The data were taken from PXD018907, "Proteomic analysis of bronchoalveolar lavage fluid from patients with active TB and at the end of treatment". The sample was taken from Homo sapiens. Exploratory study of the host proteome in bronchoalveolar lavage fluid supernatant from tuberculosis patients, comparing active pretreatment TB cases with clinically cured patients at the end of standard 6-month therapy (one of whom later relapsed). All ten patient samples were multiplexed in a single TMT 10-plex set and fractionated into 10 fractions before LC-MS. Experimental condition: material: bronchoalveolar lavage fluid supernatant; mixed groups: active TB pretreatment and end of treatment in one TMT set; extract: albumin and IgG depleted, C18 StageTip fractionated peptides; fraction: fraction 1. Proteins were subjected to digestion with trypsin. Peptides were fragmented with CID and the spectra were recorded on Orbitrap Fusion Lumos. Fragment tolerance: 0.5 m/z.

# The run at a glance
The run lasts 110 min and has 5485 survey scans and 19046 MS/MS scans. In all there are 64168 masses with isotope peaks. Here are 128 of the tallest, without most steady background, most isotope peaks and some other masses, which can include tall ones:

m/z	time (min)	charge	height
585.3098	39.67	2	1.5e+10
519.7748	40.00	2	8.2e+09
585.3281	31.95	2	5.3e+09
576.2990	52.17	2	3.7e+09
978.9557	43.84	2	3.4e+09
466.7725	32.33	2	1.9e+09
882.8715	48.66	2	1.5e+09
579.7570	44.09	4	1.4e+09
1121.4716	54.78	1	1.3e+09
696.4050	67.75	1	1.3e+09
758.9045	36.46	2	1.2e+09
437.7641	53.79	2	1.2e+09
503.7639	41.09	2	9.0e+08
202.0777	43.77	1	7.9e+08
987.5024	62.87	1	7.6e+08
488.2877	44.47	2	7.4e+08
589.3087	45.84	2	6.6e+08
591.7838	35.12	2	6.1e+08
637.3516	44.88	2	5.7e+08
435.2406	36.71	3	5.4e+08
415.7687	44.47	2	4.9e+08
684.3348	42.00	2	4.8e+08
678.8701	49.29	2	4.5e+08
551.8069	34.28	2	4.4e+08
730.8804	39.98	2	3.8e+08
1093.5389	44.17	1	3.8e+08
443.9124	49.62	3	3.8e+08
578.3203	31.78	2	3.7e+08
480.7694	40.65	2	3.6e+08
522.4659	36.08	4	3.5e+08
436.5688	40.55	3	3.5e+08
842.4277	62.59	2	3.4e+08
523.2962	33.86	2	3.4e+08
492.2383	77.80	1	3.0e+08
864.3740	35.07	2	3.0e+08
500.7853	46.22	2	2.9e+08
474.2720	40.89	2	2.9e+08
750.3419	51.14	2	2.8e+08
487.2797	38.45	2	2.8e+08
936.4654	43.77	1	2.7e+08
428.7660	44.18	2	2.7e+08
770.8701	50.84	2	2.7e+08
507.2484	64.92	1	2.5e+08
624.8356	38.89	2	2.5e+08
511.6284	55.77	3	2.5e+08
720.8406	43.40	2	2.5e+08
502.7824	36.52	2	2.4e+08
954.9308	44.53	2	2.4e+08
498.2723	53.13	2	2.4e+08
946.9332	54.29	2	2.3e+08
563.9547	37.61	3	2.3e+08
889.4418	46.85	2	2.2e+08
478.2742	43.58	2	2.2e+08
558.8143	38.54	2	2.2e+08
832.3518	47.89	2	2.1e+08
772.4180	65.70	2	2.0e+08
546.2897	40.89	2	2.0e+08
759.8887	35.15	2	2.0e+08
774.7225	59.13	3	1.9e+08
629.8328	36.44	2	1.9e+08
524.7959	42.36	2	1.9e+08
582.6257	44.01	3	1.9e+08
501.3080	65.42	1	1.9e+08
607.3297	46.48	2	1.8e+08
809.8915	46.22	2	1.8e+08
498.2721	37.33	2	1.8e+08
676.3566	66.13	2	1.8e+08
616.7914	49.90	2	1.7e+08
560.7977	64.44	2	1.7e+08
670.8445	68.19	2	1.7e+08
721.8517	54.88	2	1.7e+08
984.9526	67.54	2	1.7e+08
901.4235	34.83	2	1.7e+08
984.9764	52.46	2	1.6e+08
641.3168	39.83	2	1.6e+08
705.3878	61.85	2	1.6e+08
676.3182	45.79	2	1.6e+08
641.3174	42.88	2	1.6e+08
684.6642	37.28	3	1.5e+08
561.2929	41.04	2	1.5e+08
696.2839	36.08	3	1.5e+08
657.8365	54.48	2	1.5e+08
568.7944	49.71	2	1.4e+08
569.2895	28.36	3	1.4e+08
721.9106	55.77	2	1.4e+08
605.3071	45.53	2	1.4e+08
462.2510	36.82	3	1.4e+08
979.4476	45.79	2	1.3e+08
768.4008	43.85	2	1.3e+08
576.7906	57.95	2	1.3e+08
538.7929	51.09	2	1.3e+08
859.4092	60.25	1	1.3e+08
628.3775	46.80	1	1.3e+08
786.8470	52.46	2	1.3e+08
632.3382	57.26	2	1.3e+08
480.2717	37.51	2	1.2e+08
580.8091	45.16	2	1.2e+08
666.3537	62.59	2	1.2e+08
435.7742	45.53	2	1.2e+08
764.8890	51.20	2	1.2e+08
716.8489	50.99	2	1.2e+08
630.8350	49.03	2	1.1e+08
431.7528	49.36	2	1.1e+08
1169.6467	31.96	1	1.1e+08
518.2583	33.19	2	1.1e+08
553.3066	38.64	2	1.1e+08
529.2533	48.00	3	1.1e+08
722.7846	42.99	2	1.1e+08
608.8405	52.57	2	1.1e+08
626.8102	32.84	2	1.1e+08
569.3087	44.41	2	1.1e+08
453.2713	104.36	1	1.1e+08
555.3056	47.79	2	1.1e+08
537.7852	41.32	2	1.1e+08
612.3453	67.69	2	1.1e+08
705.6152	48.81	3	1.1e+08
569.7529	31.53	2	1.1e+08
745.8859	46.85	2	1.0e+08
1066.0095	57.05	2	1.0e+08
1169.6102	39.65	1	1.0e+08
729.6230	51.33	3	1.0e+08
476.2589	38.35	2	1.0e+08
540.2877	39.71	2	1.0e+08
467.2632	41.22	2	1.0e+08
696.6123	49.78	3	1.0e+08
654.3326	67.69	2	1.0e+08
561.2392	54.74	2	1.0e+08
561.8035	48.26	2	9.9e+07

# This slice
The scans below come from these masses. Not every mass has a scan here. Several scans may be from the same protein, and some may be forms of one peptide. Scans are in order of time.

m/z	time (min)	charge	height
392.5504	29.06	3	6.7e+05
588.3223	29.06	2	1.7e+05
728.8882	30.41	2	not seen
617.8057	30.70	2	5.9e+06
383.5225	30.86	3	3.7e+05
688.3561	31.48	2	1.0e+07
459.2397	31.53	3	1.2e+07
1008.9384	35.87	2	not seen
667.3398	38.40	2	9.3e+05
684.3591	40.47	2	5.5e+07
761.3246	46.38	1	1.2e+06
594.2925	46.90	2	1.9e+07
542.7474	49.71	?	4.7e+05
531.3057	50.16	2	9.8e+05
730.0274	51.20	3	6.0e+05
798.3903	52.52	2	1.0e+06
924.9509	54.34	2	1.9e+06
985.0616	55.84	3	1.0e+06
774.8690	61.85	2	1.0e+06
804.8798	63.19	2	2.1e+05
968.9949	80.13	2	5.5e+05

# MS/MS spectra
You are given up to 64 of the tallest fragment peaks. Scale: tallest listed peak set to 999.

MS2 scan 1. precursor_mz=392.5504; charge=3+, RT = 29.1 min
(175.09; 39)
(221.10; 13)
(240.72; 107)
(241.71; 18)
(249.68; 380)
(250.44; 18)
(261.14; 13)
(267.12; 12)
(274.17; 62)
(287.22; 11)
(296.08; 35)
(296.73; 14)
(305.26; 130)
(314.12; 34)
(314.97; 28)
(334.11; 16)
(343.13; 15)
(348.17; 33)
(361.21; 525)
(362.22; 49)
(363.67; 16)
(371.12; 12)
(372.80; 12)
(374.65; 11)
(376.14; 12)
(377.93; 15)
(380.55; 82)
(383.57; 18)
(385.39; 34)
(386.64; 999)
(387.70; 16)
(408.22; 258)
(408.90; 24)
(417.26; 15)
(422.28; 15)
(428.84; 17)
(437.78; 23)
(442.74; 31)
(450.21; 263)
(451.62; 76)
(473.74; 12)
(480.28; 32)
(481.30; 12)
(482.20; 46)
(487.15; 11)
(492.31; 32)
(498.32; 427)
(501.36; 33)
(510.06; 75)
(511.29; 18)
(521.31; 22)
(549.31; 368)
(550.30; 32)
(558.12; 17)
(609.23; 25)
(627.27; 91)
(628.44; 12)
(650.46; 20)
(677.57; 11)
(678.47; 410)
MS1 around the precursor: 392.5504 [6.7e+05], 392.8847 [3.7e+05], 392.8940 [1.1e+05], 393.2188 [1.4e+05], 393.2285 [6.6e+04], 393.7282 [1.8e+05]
Suggested sequence: (tmt)-GYVEHSVR 0.99
Source protein: Haptoglobin (HP, P00738)
Peak labels: [(175.09, "y1"), (240.72, "y4-H2O^2"), (249.68, "y4^2"), (274.17, "y2"), (305.26, "y5-H2O^2"), (314.12, "y5^2"), (361.21, "y3"), (362.22, "y3 13C"), (386.64, "precursor-H2O^3"), (408.22, "b5^2"), (442.74, "b6-H2O^2"), (450.21, "b2"), (451.62, "b6^2"), (480.28, "y4-H2O"), (481.30, "y4-H2O 13C"), (498.32, "y4"), (501.36, "b7^2"), (521.31, "a3"), (549.31, "b3"), (550.30, "b3 13C"), (627.27, "y5"), (628.44, "y5 13C"), (678.47, "b4")]

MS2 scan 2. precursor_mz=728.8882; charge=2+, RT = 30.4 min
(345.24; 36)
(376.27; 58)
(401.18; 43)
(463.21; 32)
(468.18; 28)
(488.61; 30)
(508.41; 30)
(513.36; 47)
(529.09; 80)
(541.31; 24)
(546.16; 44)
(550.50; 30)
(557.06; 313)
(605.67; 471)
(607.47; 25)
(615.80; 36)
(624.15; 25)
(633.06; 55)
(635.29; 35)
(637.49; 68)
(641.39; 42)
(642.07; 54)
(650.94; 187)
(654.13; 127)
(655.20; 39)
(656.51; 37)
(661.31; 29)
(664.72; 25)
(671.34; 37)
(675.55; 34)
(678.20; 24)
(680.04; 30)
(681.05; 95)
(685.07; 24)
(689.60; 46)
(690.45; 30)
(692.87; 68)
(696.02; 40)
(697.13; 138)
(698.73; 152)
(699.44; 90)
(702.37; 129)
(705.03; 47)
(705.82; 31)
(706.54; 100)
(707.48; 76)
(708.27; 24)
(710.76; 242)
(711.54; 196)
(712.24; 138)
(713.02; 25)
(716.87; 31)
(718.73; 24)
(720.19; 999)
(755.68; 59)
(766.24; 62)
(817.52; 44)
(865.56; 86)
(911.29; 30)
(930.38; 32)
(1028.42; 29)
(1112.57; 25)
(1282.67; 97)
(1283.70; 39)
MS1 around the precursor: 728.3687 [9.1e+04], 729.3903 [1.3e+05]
Suggested sequence: (tmt)-DSNRPSGIPER 0.95
Source protein: Immunoglobulin lambda variable 3-9 (IGLV3-9, A0A075B6K5) (or a close relative)
Peak labels: [(345.24, "b1"), (401.18, "y3"), (529.09, "b3-NH3 or b8^2"), (546.16, "b3"), (557.06, "y10^2"), (641.39, "y6-NH3"), (702.37, "b4"), (720.19, "precursor-H2O^2"), (1112.57, "y10"), (1282.67, "b10"), (1283.70, "b10 13C")]

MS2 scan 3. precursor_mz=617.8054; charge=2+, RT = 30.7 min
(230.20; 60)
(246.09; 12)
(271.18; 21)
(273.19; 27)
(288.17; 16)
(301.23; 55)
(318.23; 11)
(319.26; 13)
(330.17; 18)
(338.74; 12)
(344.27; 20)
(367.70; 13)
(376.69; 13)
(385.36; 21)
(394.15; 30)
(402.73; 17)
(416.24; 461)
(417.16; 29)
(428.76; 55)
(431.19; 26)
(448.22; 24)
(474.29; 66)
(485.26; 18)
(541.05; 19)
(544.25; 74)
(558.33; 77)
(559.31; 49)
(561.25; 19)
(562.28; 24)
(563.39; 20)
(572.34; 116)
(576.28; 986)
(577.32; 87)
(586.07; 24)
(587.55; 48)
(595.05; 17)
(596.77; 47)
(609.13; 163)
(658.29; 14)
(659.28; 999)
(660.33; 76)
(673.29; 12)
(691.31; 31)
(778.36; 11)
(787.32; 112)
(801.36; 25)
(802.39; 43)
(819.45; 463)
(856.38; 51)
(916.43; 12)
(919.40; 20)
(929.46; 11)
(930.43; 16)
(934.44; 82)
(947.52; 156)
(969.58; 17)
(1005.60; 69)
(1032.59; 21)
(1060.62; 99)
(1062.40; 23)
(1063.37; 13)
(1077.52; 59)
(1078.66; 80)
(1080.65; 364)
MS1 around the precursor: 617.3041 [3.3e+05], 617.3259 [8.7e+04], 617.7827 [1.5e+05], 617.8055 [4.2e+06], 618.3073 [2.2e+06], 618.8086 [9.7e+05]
Suggested sequence: (tmt)-ADQDQC(cam)IR 0.99
Source protein: Haptoglobin (HP, P00738)
Peak labels: [(271.18, "y2-NH3"), (273.19, "a1"), (301.23, "b1"), (416.24, "b2"), (417.16, "b2 13C"), (431.19, "y3-NH3"), (448.22, "y3"), (544.25, "b3"), (558.33, "y4-H2O"), (576.28, "y4"), (577.32, "y4 13C"), (609.13, "precursor-H2O^2"), (659.28, "b4"), (660.33, "b4 13C"), (691.31, "y5"), (787.32, "b5"), (801.36, "y6-H2O"), (802.39, "y6-NH3"), (819.45, "y6"), (919.40, "a6"), (934.44, "y7"), (947.52, "b6"), (1032.59, "a7"), (1060.62, "b7")]

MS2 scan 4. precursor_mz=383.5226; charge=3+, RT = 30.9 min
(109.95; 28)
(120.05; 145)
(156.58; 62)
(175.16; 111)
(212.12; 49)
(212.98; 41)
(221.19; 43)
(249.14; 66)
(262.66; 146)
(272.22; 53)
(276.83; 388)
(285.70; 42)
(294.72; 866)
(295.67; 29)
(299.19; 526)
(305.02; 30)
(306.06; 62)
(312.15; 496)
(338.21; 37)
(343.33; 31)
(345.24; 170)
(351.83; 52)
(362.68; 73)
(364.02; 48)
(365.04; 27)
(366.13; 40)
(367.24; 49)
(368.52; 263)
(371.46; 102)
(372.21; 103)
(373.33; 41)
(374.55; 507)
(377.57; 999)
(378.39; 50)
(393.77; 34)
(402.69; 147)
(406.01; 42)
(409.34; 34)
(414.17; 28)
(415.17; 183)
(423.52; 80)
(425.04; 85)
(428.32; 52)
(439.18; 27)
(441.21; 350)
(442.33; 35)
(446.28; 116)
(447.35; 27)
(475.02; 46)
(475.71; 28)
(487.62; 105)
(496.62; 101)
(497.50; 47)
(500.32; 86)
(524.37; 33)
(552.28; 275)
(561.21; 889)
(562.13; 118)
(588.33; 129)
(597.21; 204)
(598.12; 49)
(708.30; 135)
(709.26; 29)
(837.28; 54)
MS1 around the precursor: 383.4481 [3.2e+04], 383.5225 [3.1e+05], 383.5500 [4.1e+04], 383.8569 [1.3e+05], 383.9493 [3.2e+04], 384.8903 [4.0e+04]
Suggested sequence: (tmt)-DTDFEHR 0.99
Source protein: ATP-dependent 6-phosphofructokinase, liver type (PFKL, P17858)
Peak labels: [(120.05, "imm. F"), (156.58, "y2^2"), (175.16, "y1"), (294.72, "y4^2"), (312.15, "y2"), (345.24, "b1"), (377.57, "precursor-H2O^3"), (402.69, "y6^2"), (428.32, "b2-H2O"), (441.21, "y3"), (442.33, "y3 13C"), (446.28, "b2"), (447.35, "b2 13C"), (487.62, "b6^2"), (561.21, "b3"), (562.13, "b3 13C"), (588.33, "y4"), (708.30, "b4"), (709.26, "b4 13C")]

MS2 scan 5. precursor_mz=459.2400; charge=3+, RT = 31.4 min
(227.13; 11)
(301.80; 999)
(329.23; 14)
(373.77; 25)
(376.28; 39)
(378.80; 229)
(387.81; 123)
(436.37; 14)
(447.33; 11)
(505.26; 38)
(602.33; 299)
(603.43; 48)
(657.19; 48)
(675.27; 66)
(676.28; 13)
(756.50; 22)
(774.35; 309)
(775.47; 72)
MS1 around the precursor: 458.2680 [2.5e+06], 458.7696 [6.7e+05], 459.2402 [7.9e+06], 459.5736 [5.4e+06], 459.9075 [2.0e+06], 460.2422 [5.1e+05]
Suggested sequence: HYEGSTVPEK(tmt) 0.90
Source protein: Haptoglobin (HP, P00738)
Peak labels: [(301.80, "y3^2"), (376.28, "y1"), (378.80, "b7-H2O^2"), (387.81, "b7^2"), (505.26, "y2"), (602.33, "y3"), (603.43, "y3 13C"), (657.19, "b6-H2O"), (675.27, "b6"), (676.28, "b6 13C"), (774.35, "b7"), (775.47, "b7 13C")]

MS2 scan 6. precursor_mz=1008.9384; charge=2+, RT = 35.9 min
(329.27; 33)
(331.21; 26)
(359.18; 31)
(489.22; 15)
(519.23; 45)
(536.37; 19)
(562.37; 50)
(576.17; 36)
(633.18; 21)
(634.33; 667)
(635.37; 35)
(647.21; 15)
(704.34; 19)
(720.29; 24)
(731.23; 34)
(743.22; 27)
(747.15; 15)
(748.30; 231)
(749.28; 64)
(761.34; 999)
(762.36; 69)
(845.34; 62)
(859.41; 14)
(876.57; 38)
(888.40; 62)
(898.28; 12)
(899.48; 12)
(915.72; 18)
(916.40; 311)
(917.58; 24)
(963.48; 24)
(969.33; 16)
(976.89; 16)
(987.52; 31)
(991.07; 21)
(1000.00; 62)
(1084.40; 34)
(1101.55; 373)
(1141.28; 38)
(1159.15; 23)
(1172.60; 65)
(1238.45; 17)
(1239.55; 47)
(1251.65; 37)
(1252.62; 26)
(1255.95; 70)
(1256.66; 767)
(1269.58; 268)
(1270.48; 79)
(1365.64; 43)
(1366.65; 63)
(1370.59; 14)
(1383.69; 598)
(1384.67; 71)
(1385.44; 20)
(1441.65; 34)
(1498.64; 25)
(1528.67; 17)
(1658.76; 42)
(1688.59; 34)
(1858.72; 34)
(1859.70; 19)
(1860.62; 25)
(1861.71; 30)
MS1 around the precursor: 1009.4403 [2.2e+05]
Suggested sequence: (tmt)-EC(cam)DNPAPQN(deam)GGASC(cam)PGR 0.99
Source protein: Complement component C8 alpha chain (C8A, P07357)
Peak labels: [(329.27, "y3"), (331.21, "a1"), (359.18, "b1"), (489.22, "y4"), (519.23, "b2"), (576.17, "y5"), (634.33, "b3"), (704.34, "y7"), (720.29, "a4"), (731.23, "b4-NH3"), (743.22, "y8-H2O"), (748.30, "b4"), (749.28, "b4 13C"), (761.34, "y8"), (762.36, "y8 13C"), (845.34, "b5"), (876.57, "y9"), (888.40, "a6"), (916.40, "b6"), (917.58, "b6 13C"), (987.52, "y10-NH3"), (1000.00, "precursor-H2O^2"), (1084.40, "y11-NH3"), (1101.55, "y11"), (1172.60, "y12"), (1239.55, "b9-NH3"), (1251.65, "y13-H2O"), (1256.66, "b9"), (1269.58, "y13"), (1270.48, "y13 13C"), (1365.64, "y14-H2O"), (1366.65, "y14-NH3"), (1370.59, "b11"), (1383.69, "y14"), (1384.67, "y14 13C"), (1441.65, "b12"), (1498.64, "y15"), (1528.67, "b13"), (1658.76, "y16"), (1688.59, "b14")]

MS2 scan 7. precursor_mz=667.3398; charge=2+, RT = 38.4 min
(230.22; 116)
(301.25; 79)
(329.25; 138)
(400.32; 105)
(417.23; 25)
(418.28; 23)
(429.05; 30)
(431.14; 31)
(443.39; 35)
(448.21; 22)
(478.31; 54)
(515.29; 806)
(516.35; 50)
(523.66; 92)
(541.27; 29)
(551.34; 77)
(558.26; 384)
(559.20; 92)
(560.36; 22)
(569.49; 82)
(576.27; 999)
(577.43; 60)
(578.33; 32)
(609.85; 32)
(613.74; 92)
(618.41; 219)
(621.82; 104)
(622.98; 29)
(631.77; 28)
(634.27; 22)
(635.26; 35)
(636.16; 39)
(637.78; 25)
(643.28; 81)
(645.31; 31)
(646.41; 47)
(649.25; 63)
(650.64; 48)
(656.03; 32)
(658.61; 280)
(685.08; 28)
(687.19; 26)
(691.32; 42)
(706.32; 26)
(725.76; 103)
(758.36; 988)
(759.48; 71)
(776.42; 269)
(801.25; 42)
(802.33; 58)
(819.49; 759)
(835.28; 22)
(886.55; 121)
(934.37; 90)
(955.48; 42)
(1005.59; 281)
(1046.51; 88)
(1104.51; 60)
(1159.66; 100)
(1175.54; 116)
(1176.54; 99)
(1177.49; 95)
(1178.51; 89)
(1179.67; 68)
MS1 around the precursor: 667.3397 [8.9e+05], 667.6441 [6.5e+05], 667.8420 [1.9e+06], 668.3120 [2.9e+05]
Compared with scan 3, the neutral mass is about 99.07 Da heavier. Recurring here: that scan's y3, y4, y5, y6 and y7. Shifted by that mass: that scan's b1 to 400.32 (b2 here), b2 to 515.29 (b3 here), b3 to 643.28 (b4 here), b4 to 758.36 (b5 here), b5 to 886.55 (b6 here).
Suggested sequence: (tmt)-VADQDQC(cam)IR 0.99
Source protein: Haptoglobin (HP, P00738)
Peak labels: [(301.25, "a1"), (329.25, "b1"), (400.32, "b2"), (431.14, "y3-NH3"), (448.21, "y3"), (515.29, "b3"), (516.35, "b3 13C"), (576.27, "y4"), (577.43, "y4 13C"), (643.28, "b4"), (658.61, "precursor-H2O^2"), (691.32, "y5"), (758.36, "b5"), (759.48, "b5 13C"), (802.33, "y6-NH3"), (819.49, "y6"), (886.55, "b6"), (934.37, "y7"), (1005.59, "y8"), (1046.51, "b7"), (1159.66, "b8")]

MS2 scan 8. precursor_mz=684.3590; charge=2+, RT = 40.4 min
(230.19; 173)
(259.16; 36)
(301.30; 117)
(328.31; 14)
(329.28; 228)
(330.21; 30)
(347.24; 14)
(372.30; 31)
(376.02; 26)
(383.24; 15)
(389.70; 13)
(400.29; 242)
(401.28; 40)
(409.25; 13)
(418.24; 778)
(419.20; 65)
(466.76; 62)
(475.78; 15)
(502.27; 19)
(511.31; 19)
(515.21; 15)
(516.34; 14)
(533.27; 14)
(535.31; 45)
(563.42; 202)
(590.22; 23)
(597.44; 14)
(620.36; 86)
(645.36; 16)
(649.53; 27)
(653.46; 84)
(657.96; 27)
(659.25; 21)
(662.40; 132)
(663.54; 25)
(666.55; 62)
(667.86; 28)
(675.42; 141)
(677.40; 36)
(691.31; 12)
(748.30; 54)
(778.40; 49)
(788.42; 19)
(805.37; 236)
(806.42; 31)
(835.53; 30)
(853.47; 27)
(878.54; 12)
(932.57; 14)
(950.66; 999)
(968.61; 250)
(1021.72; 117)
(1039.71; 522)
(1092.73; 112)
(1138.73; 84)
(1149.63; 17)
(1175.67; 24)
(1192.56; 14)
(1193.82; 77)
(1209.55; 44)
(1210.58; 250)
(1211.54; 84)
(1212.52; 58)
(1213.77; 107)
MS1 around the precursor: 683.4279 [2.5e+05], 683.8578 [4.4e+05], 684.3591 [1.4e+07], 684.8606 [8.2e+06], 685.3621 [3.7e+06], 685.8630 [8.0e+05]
Suggested sequence: (tmt)-VAYGGTGDAATR 0.99
Source protein: Aldehyde dehydrogenase, dimeric NADP-preferring (ALDH3A1, P30838)
Peak labels: [(259.16, "y2-NH3"), (301.30, "a1"), (329.28, "b1"), (372.30, "a2"), (400.29, "b2"), (418.24, "y4"), (419.20, "y4 13C"), (535.31, "a3"), (563.42, "b3"), (590.22, "y6"), (620.36, "b4"), (649.53, "a5"), (675.42, "precursor-H2O^2"), (677.40, "b5"), (748.30, "y8"), (778.40, "b6"), (805.37, "y9"), (806.42, "y9 13C"), (835.53, "b7"), (950.66, "b8"), (968.61, "y10"), (1021.72, "b9"), (1039.71, "y11"), (1092.73, "b10"), (1175.67, "b11-H2O"), (1193.82, "b11")]

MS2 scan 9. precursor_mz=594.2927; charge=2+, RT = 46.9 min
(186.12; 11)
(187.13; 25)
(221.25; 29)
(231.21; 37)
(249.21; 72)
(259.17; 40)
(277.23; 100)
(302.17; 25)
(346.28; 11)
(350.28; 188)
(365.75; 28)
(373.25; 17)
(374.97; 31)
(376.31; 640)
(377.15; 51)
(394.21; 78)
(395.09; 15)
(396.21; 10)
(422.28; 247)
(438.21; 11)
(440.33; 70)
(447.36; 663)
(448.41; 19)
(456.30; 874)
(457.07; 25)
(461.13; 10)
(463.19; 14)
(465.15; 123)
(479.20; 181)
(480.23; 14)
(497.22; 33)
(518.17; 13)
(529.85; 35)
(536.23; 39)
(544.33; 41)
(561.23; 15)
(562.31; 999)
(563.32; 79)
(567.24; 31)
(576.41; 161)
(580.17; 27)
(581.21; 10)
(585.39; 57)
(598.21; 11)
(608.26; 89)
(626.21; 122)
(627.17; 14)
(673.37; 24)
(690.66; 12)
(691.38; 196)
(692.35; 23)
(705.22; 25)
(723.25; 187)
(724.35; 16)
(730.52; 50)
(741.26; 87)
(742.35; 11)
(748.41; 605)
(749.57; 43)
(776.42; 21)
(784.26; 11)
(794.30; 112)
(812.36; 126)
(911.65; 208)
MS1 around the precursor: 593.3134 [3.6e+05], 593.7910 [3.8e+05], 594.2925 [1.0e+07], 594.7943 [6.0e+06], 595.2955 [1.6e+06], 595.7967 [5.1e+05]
Suggested sequence: EFYGEDAK(tmt) 0.99
Source protein: Aldehyde dehydrogenase, dimeric NADP-preferring (ALDH3A1, P30838)
Peak labels: [(249.21, "a2"), (259.17, "b2-H2O"), (277.23, "b2"), (376.31, "y1"), (377.15, "y1 13C"), (422.28, "b3-H2O"), (440.33, "b3"), (447.36, "y2"), (448.41, "y2 13C"), (456.30, "y6^2"), (479.20, "b4-H2O"), (480.23, "b4-H2O 13C"), (497.22, "b4"), (529.85, "y7^2"), (544.33, "y3-H2O"), (562.31, "y3"), (563.32, "y3 13C"), (585.39, "precursor-H2O^2"), (608.26, "b5-H2O"), (626.21, "b5"), (627.17, "b5 13C"), (673.37, "y4-H2O"), (691.38, "y4"), (692.35, "y4 13C"), (723.25, "b6-H2O"), (724.35, "b6-H2O 13C"), (730.52, "y5-H2O"), (741.26, "b6"), (742.35, "b6 13C"), (748.41, "y5"), (749.57, "y5 13C"), (794.30, "b7-H2O"), (812.36, "b7"), (911.65, "y6")]

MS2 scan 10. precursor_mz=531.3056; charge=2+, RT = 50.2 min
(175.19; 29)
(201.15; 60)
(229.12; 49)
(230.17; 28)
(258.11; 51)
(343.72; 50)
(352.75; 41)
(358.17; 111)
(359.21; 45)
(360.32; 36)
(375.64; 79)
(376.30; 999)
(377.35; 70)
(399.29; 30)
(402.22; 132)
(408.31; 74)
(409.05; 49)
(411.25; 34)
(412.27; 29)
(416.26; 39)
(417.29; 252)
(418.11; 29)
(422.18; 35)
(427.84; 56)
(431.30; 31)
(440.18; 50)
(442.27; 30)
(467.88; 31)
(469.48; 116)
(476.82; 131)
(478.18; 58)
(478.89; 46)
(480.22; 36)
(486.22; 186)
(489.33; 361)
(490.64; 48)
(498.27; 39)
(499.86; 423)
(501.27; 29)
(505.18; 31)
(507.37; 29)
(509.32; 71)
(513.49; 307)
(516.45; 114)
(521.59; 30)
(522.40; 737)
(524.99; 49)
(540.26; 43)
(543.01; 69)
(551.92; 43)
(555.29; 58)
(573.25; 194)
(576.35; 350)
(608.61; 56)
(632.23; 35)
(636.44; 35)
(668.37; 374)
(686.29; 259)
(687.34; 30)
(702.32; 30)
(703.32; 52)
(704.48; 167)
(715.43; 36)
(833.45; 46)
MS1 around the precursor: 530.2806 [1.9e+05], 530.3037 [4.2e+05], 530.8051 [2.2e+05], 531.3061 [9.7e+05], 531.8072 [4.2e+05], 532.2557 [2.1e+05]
Suggested sequence: DIEQSIK(tmt) 0.98
Source protein: Annexin A4 (ANXA4, P09525)
Peak labels: [(201.15, "a2"), (229.12, "b2"), (358.17, "b3"), (376.30, "y1"), (377.35, "y1 13C"), (417.29, "y5^2"), (486.22, "b4"), (489.33, "y2"), (522.40, "precursor-H2O^2"), (555.29, "b5-H2O"), (573.25, "b5"), (576.35, "y3"), (668.37, "b6-H2O"), (686.29, "b6"), (704.48, "y4"), (833.45, "y5")]

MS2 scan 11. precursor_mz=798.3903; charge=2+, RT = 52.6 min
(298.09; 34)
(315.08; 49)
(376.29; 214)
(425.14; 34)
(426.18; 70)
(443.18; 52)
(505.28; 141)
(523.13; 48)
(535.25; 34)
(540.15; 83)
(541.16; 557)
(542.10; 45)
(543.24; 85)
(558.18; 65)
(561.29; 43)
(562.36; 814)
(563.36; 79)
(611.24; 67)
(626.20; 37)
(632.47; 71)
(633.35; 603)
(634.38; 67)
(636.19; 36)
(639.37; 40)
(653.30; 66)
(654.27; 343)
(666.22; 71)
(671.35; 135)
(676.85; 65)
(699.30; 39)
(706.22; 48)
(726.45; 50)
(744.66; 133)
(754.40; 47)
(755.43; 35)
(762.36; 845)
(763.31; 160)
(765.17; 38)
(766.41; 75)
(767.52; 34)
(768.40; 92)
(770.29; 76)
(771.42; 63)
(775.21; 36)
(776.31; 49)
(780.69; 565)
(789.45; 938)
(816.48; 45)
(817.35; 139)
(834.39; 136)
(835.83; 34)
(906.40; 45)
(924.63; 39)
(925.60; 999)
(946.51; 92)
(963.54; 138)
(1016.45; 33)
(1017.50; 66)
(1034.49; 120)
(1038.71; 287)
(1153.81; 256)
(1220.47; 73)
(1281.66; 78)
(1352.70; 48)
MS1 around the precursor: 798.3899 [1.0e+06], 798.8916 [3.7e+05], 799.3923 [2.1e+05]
Suggested sequence: QDAQDLYEAGEK(tmt) 0.99
Source protein: Annexin A4 (ANXA4, P09525)
Peak labels: [(298.09, "b3-NH3"), (315.08, "b3"), (376.29, "y1"), (425.14, "b4-H2O"), (426.18, "b4-NH3"), (443.18, "b4"), (505.28, "y2"), (540.15, "b5-H2O"), (541.16, "b5-NH3"), (542.10, "b5-NH3 13C"), (558.18, "b5"), (562.36, "y3"), (563.36, "y3 13C"), (633.35, "y4"), (634.38, "y4 13C"), (653.30, "b6-H2O"), (654.27, "b6-NH3"), (671.35, "b6"), (676.85, "y10^2"), (762.36, "y5"), (763.31, "y5 13C"), (789.45, "precursor-H2O^2"), (816.48, "b7-H2O"), (817.35, "b7-NH3"), (834.39, "b7"), (925.60, "y6"), (946.51, "b8-NH3"), (963.54, "b8"), (1016.45, "b9-H2O"), (1017.50, "b9-NH3"), (1034.49, "b9"), (1038.71, "y7"), (1153.81, "y8"), (1220.47, "b11"), (1281.66, "y9"), (1352.70, "y10")]

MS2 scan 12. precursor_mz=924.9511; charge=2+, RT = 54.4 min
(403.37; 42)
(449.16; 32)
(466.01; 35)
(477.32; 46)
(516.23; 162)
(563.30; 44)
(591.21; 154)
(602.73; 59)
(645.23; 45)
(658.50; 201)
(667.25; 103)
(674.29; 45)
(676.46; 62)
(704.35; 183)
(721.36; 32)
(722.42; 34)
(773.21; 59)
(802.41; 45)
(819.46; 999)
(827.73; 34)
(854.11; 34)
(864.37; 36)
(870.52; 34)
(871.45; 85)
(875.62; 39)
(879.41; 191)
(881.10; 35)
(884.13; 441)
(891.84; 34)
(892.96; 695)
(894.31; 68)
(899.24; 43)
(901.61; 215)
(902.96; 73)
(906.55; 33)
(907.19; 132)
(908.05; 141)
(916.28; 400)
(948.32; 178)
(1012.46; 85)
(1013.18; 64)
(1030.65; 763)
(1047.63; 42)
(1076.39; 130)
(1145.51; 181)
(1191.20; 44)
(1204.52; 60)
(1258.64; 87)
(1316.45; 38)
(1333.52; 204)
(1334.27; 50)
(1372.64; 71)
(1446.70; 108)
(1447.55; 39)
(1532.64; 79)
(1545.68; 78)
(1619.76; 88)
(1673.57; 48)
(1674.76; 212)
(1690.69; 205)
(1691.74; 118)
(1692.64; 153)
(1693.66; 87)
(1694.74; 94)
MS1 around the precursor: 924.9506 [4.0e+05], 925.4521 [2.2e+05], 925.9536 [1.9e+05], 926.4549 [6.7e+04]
Suggested sequence: (tmt)-SC(cam)NLDEQQELVER 0.99
Source protein: Receptor-type tyrosine-protein phosphatase C (PTPRC, P08575)
Peak labels: [(403.37, "y3"), (449.16, "a2"), (477.32, "b2"), (516.23, "y4"), (563.30, "a3"), (591.21, "b3"), (645.23, "y5"), (676.46, "a4"), (704.35, "b4"), (802.41, "b5-NH3"), (819.46, "b5"), (901.61, "y7"), (916.28, "precursor-H2O^2"), (948.32, "b6"), (1012.46, "y8-H2O"), (1030.65, "y8"), (1076.39, "b7"), (1145.51, "y9"), (1204.52, "b8"), (1258.64, "y10"), (1316.45, "b9-NH3"), (1333.52, "b9"), (1372.64, "y11"), (1446.70, "b10"), (1447.55, "b10 13C"), (1532.64, "y12"), (1545.68, "b11"), (1674.76, "b12")]

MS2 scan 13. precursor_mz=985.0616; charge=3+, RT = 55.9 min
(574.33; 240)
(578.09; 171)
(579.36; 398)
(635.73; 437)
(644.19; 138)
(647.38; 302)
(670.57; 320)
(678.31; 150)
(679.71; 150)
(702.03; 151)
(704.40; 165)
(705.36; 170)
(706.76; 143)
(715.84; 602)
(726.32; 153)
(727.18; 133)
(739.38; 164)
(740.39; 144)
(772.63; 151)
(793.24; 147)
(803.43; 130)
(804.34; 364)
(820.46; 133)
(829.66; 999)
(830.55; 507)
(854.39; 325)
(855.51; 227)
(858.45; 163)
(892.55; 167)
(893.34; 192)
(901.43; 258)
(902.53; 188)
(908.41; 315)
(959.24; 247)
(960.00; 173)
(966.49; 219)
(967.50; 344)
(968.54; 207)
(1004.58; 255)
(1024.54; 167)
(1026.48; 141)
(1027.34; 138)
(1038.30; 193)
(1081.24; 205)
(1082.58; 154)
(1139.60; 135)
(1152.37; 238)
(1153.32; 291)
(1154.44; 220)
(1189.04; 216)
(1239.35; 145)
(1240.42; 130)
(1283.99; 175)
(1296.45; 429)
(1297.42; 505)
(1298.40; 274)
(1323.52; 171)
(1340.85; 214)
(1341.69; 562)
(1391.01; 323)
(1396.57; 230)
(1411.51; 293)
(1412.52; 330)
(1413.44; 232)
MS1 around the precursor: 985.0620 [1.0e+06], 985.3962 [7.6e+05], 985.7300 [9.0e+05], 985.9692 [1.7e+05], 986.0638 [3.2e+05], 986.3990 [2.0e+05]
Suggested sequence: (tmt)-HLVC(cam)N(deam)GDQDC(cam)LDGSDEDDC(cam)EDVR 0.95
Source protein: Complement component C8 alpha chain (C8A, P07357)
Peak labels: [(579.36, "b3"), (635.73, "b9^2"), (678.31, "y5"), (739.38, "b4"), (793.24, "y6"), (820.46, "b12-H2O^2"), (829.66, "b12^2"), (854.39, "b5"), (855.51, "b5 13C"), (892.55, "b14-H2O^2"), (901.43, "b14^2"), (908.41, "y7"), (1026.48, "b7"), (1081.24, "b17^2"), (1152.37, "y9"), (1239.35, "y10"), (1240.42, "y10 13C"), (1296.45, "y11"), (1411.51, "y12"), (1412.52, "b10-NH3"), (1413.44, "b10-NH3 13C")]

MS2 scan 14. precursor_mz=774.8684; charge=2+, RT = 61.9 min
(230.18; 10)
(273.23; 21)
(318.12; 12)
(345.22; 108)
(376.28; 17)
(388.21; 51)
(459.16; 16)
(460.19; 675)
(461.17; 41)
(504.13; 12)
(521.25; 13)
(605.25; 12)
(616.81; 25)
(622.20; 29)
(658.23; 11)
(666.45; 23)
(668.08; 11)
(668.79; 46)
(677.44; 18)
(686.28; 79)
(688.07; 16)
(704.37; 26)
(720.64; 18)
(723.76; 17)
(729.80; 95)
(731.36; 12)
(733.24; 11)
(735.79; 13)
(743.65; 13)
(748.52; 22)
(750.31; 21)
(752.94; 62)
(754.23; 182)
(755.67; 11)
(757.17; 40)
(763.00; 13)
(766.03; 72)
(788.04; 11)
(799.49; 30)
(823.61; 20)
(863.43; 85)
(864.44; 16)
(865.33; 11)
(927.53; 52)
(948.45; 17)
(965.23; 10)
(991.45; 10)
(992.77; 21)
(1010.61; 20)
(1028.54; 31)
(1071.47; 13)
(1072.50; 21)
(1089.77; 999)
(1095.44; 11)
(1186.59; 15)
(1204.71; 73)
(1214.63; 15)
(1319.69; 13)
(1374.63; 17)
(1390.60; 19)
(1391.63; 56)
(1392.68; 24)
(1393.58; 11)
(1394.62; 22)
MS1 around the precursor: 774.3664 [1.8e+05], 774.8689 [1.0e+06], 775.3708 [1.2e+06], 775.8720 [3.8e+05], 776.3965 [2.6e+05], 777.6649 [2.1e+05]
Suggested sequence: (tmt)-DDPELQTWC(cam)R 0.99
Source protein: Polyunsaturated fatty acid lipoxygenase ALOX15 (ALOX15, P16050)
Peak labels: [(345.22, "b1"), (460.19, "b2"), (461.17, "b2 13C"), (622.20, "y4"), (686.28, "b4"), (750.31, "y5"), (766.03, "precursor-H2O^2"), (799.49, "b5"), (863.43, "y6"), (864.44, "y6 13C"), (927.53, "b6"), (1010.61, "b7-H2O"), (1028.54, "b7"), (1072.50, "y8-NH3"), (1089.77, "y8"), (1204.71, "y9")]

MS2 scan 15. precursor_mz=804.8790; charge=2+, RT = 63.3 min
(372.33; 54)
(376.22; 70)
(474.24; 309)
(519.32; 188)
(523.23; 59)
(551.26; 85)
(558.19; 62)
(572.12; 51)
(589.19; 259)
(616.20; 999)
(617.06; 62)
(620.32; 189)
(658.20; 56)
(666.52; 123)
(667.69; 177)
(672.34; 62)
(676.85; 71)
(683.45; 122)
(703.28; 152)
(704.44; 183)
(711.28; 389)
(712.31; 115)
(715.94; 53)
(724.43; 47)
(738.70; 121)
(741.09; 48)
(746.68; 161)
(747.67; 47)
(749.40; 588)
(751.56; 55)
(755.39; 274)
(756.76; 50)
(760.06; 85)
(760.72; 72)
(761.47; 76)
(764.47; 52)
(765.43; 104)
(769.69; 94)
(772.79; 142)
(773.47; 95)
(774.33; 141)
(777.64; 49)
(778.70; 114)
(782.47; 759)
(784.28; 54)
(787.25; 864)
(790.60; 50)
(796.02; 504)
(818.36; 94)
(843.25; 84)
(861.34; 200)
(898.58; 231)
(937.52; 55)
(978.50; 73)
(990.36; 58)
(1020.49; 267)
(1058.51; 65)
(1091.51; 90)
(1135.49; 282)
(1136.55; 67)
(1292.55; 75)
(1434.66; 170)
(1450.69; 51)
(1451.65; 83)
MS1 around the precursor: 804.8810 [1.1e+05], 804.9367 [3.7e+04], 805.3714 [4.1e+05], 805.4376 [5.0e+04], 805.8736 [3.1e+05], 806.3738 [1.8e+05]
Suggested sequence: (tmt)-SSFC(cam)PPDDLADR 0.99
Source protein: Polyunsaturated fatty acid lipoxygenase ALOX15 (ALOX15, P16050)
Peak labels: [(376.22, "a2"), (474.24, "y4"), (523.23, "a3"), (551.26, "b3"), (589.19, "y5"), (704.44, "y6"), (711.28, "b4"), (712.31, "b4 13C"), (784.28, "y7-NH3"), (796.02, "precursor-H2O^2"), (898.58, "y8"), (1020.49, "b7"), (1058.51, "y9"), (1135.49, "b8"), (1136.55, "b8 13C"), (1292.55, "y11"), (1434.66, "b11")]

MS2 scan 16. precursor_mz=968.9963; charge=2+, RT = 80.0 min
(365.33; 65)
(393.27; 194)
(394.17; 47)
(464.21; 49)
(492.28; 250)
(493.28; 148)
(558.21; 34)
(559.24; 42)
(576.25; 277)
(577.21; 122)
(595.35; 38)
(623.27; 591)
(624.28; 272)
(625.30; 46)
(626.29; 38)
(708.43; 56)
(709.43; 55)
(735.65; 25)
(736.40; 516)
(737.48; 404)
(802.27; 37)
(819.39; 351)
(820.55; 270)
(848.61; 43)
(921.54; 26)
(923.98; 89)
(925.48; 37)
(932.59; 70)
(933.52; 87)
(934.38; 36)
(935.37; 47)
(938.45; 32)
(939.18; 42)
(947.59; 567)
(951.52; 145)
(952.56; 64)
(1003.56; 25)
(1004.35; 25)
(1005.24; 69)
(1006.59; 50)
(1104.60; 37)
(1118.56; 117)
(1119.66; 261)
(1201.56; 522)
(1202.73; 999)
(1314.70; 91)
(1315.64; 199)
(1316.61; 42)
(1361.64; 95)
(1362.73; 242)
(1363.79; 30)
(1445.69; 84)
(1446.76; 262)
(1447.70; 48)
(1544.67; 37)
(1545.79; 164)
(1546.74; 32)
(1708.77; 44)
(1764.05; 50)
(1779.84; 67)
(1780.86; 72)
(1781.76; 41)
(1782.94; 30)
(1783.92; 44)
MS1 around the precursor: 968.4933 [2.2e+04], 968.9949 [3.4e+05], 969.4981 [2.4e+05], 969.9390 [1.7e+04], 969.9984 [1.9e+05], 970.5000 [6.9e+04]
Against scan 7, the neutral mass is about 603.31 Da heavier. The peaks in common include scan 7's y4 and y6. Moved by the same mass: scan 7's b1 to 932.59 (b6 here), b2 to 1003.56 (b7 here), b3 to 1118.56 (b8 here), b5 to 1361.64 (b10 here).
Suggested sequence: (tmt)-YVMLPVADQDQC(cam)IR 0.99
Source protein: Haptoglobin (HP, P00738)
Peak labels: [(365.33, "a1"), (393.27, "b1"), (394.17, "b1 13C"), (464.21, "a2"), (492.28, "b2"), (558.21, "y4-H2O"), (559.24, "y4-NH3"), (576.25, "y4"), (577.21, "y4 13C"), (595.35, "a3"), (623.27, "b3"), (624.28, "b3 13C"), (708.43, "a4"), (736.40, "b4"), (802.27, "y6-NH3"), (819.39, "y6"), (932.59, "b6"), (1003.56, "b7"), (1104.60, "y9"), (1118.56, "b8"), (1201.56, "y10"), (1314.70, "y11"), (1361.64, "b10"), (1445.69, "y12"), (1544.67, "y13")]

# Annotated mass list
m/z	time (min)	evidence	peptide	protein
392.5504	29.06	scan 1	(tmt)-GYVEHSVR	HP
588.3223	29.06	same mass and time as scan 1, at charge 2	(tmt)-GYVEHSVR	HP
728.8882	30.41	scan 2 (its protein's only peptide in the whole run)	(tmt)-DSNRPSGIPER	IGLV3-9 (or a close relative) (rests on one peptide)
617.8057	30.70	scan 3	(tmt)-ADQDQC(cam)IR	HP
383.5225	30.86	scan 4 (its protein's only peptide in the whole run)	(tmt)-DTDFEHR	PFKL (rests on one peptide)
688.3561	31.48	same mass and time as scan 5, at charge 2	HYEGSTVPEK(tmt)	HP
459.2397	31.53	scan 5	HYEGSTVPEK(tmt)	HP
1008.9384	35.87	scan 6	(tmt)-EC(cam)DNPAPQN(deam)GGASC(cam)PGR	C8A
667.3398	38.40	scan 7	(tmt)-VADQDQC(cam)IR	HP
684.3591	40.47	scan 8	(tmt)-VAYGGTGDAATR	ALDH3A1
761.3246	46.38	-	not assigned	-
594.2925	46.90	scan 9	EFYGEDAK(tmt)	ALDH3A1
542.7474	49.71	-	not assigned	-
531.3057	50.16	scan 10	DIEQSIK(tmt)	ANXA4
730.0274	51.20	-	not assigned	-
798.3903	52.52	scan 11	QDAQDLYEAGEK(tmt)	ANXA4
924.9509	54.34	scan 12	(tmt)-SC(cam)NLDEQQELVER	PTPRC
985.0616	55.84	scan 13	(tmt)-HLVC(cam)N(deam)GDQDC(cam)LDGSDEDDC(cam)EDVR	C8A
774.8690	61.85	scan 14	(tmt)-DDPELQTWC(cam)R	ALOX15
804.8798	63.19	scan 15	(tmt)-SSFC(cam)PPDDLADR	ALOX15
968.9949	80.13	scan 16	(tmt)-YVMLPVADQDQC(cam)IR	HP

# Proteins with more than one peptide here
- Scans 1, 3, 5, 7 and 16: 5 peptides of Haptoglobin (HP, P00738). These scans cover residues 42-49 and 298-321 of its 406 residues.
- Scans 6 and 13: 2 peptides of Complement component C8 alpha chain (C8A, P07357). These scans cover residues 112-134 and 561-577 of its 584 residues.
- Scans 8 and 9: 2 peptides of Aldehyde dehydrogenase, dimeric NADP-preferring (ALDH3A1, P30838). These scans cover residues 270-277 and 303-314 of its 453 residues.
- Scans 10 and 11: 2 peptides of Annexin A4 (ANXA4, P09525). These scans cover residues 173-184 and 219-225 of its 319 residues.
- Scans 14 and 15: 2 peptides of Polyunsaturated fatty acid lipoxygenase ALOX15 (ALOX15, P16050). These scans cover residues 439-450 and 491-500 of its 662 residues.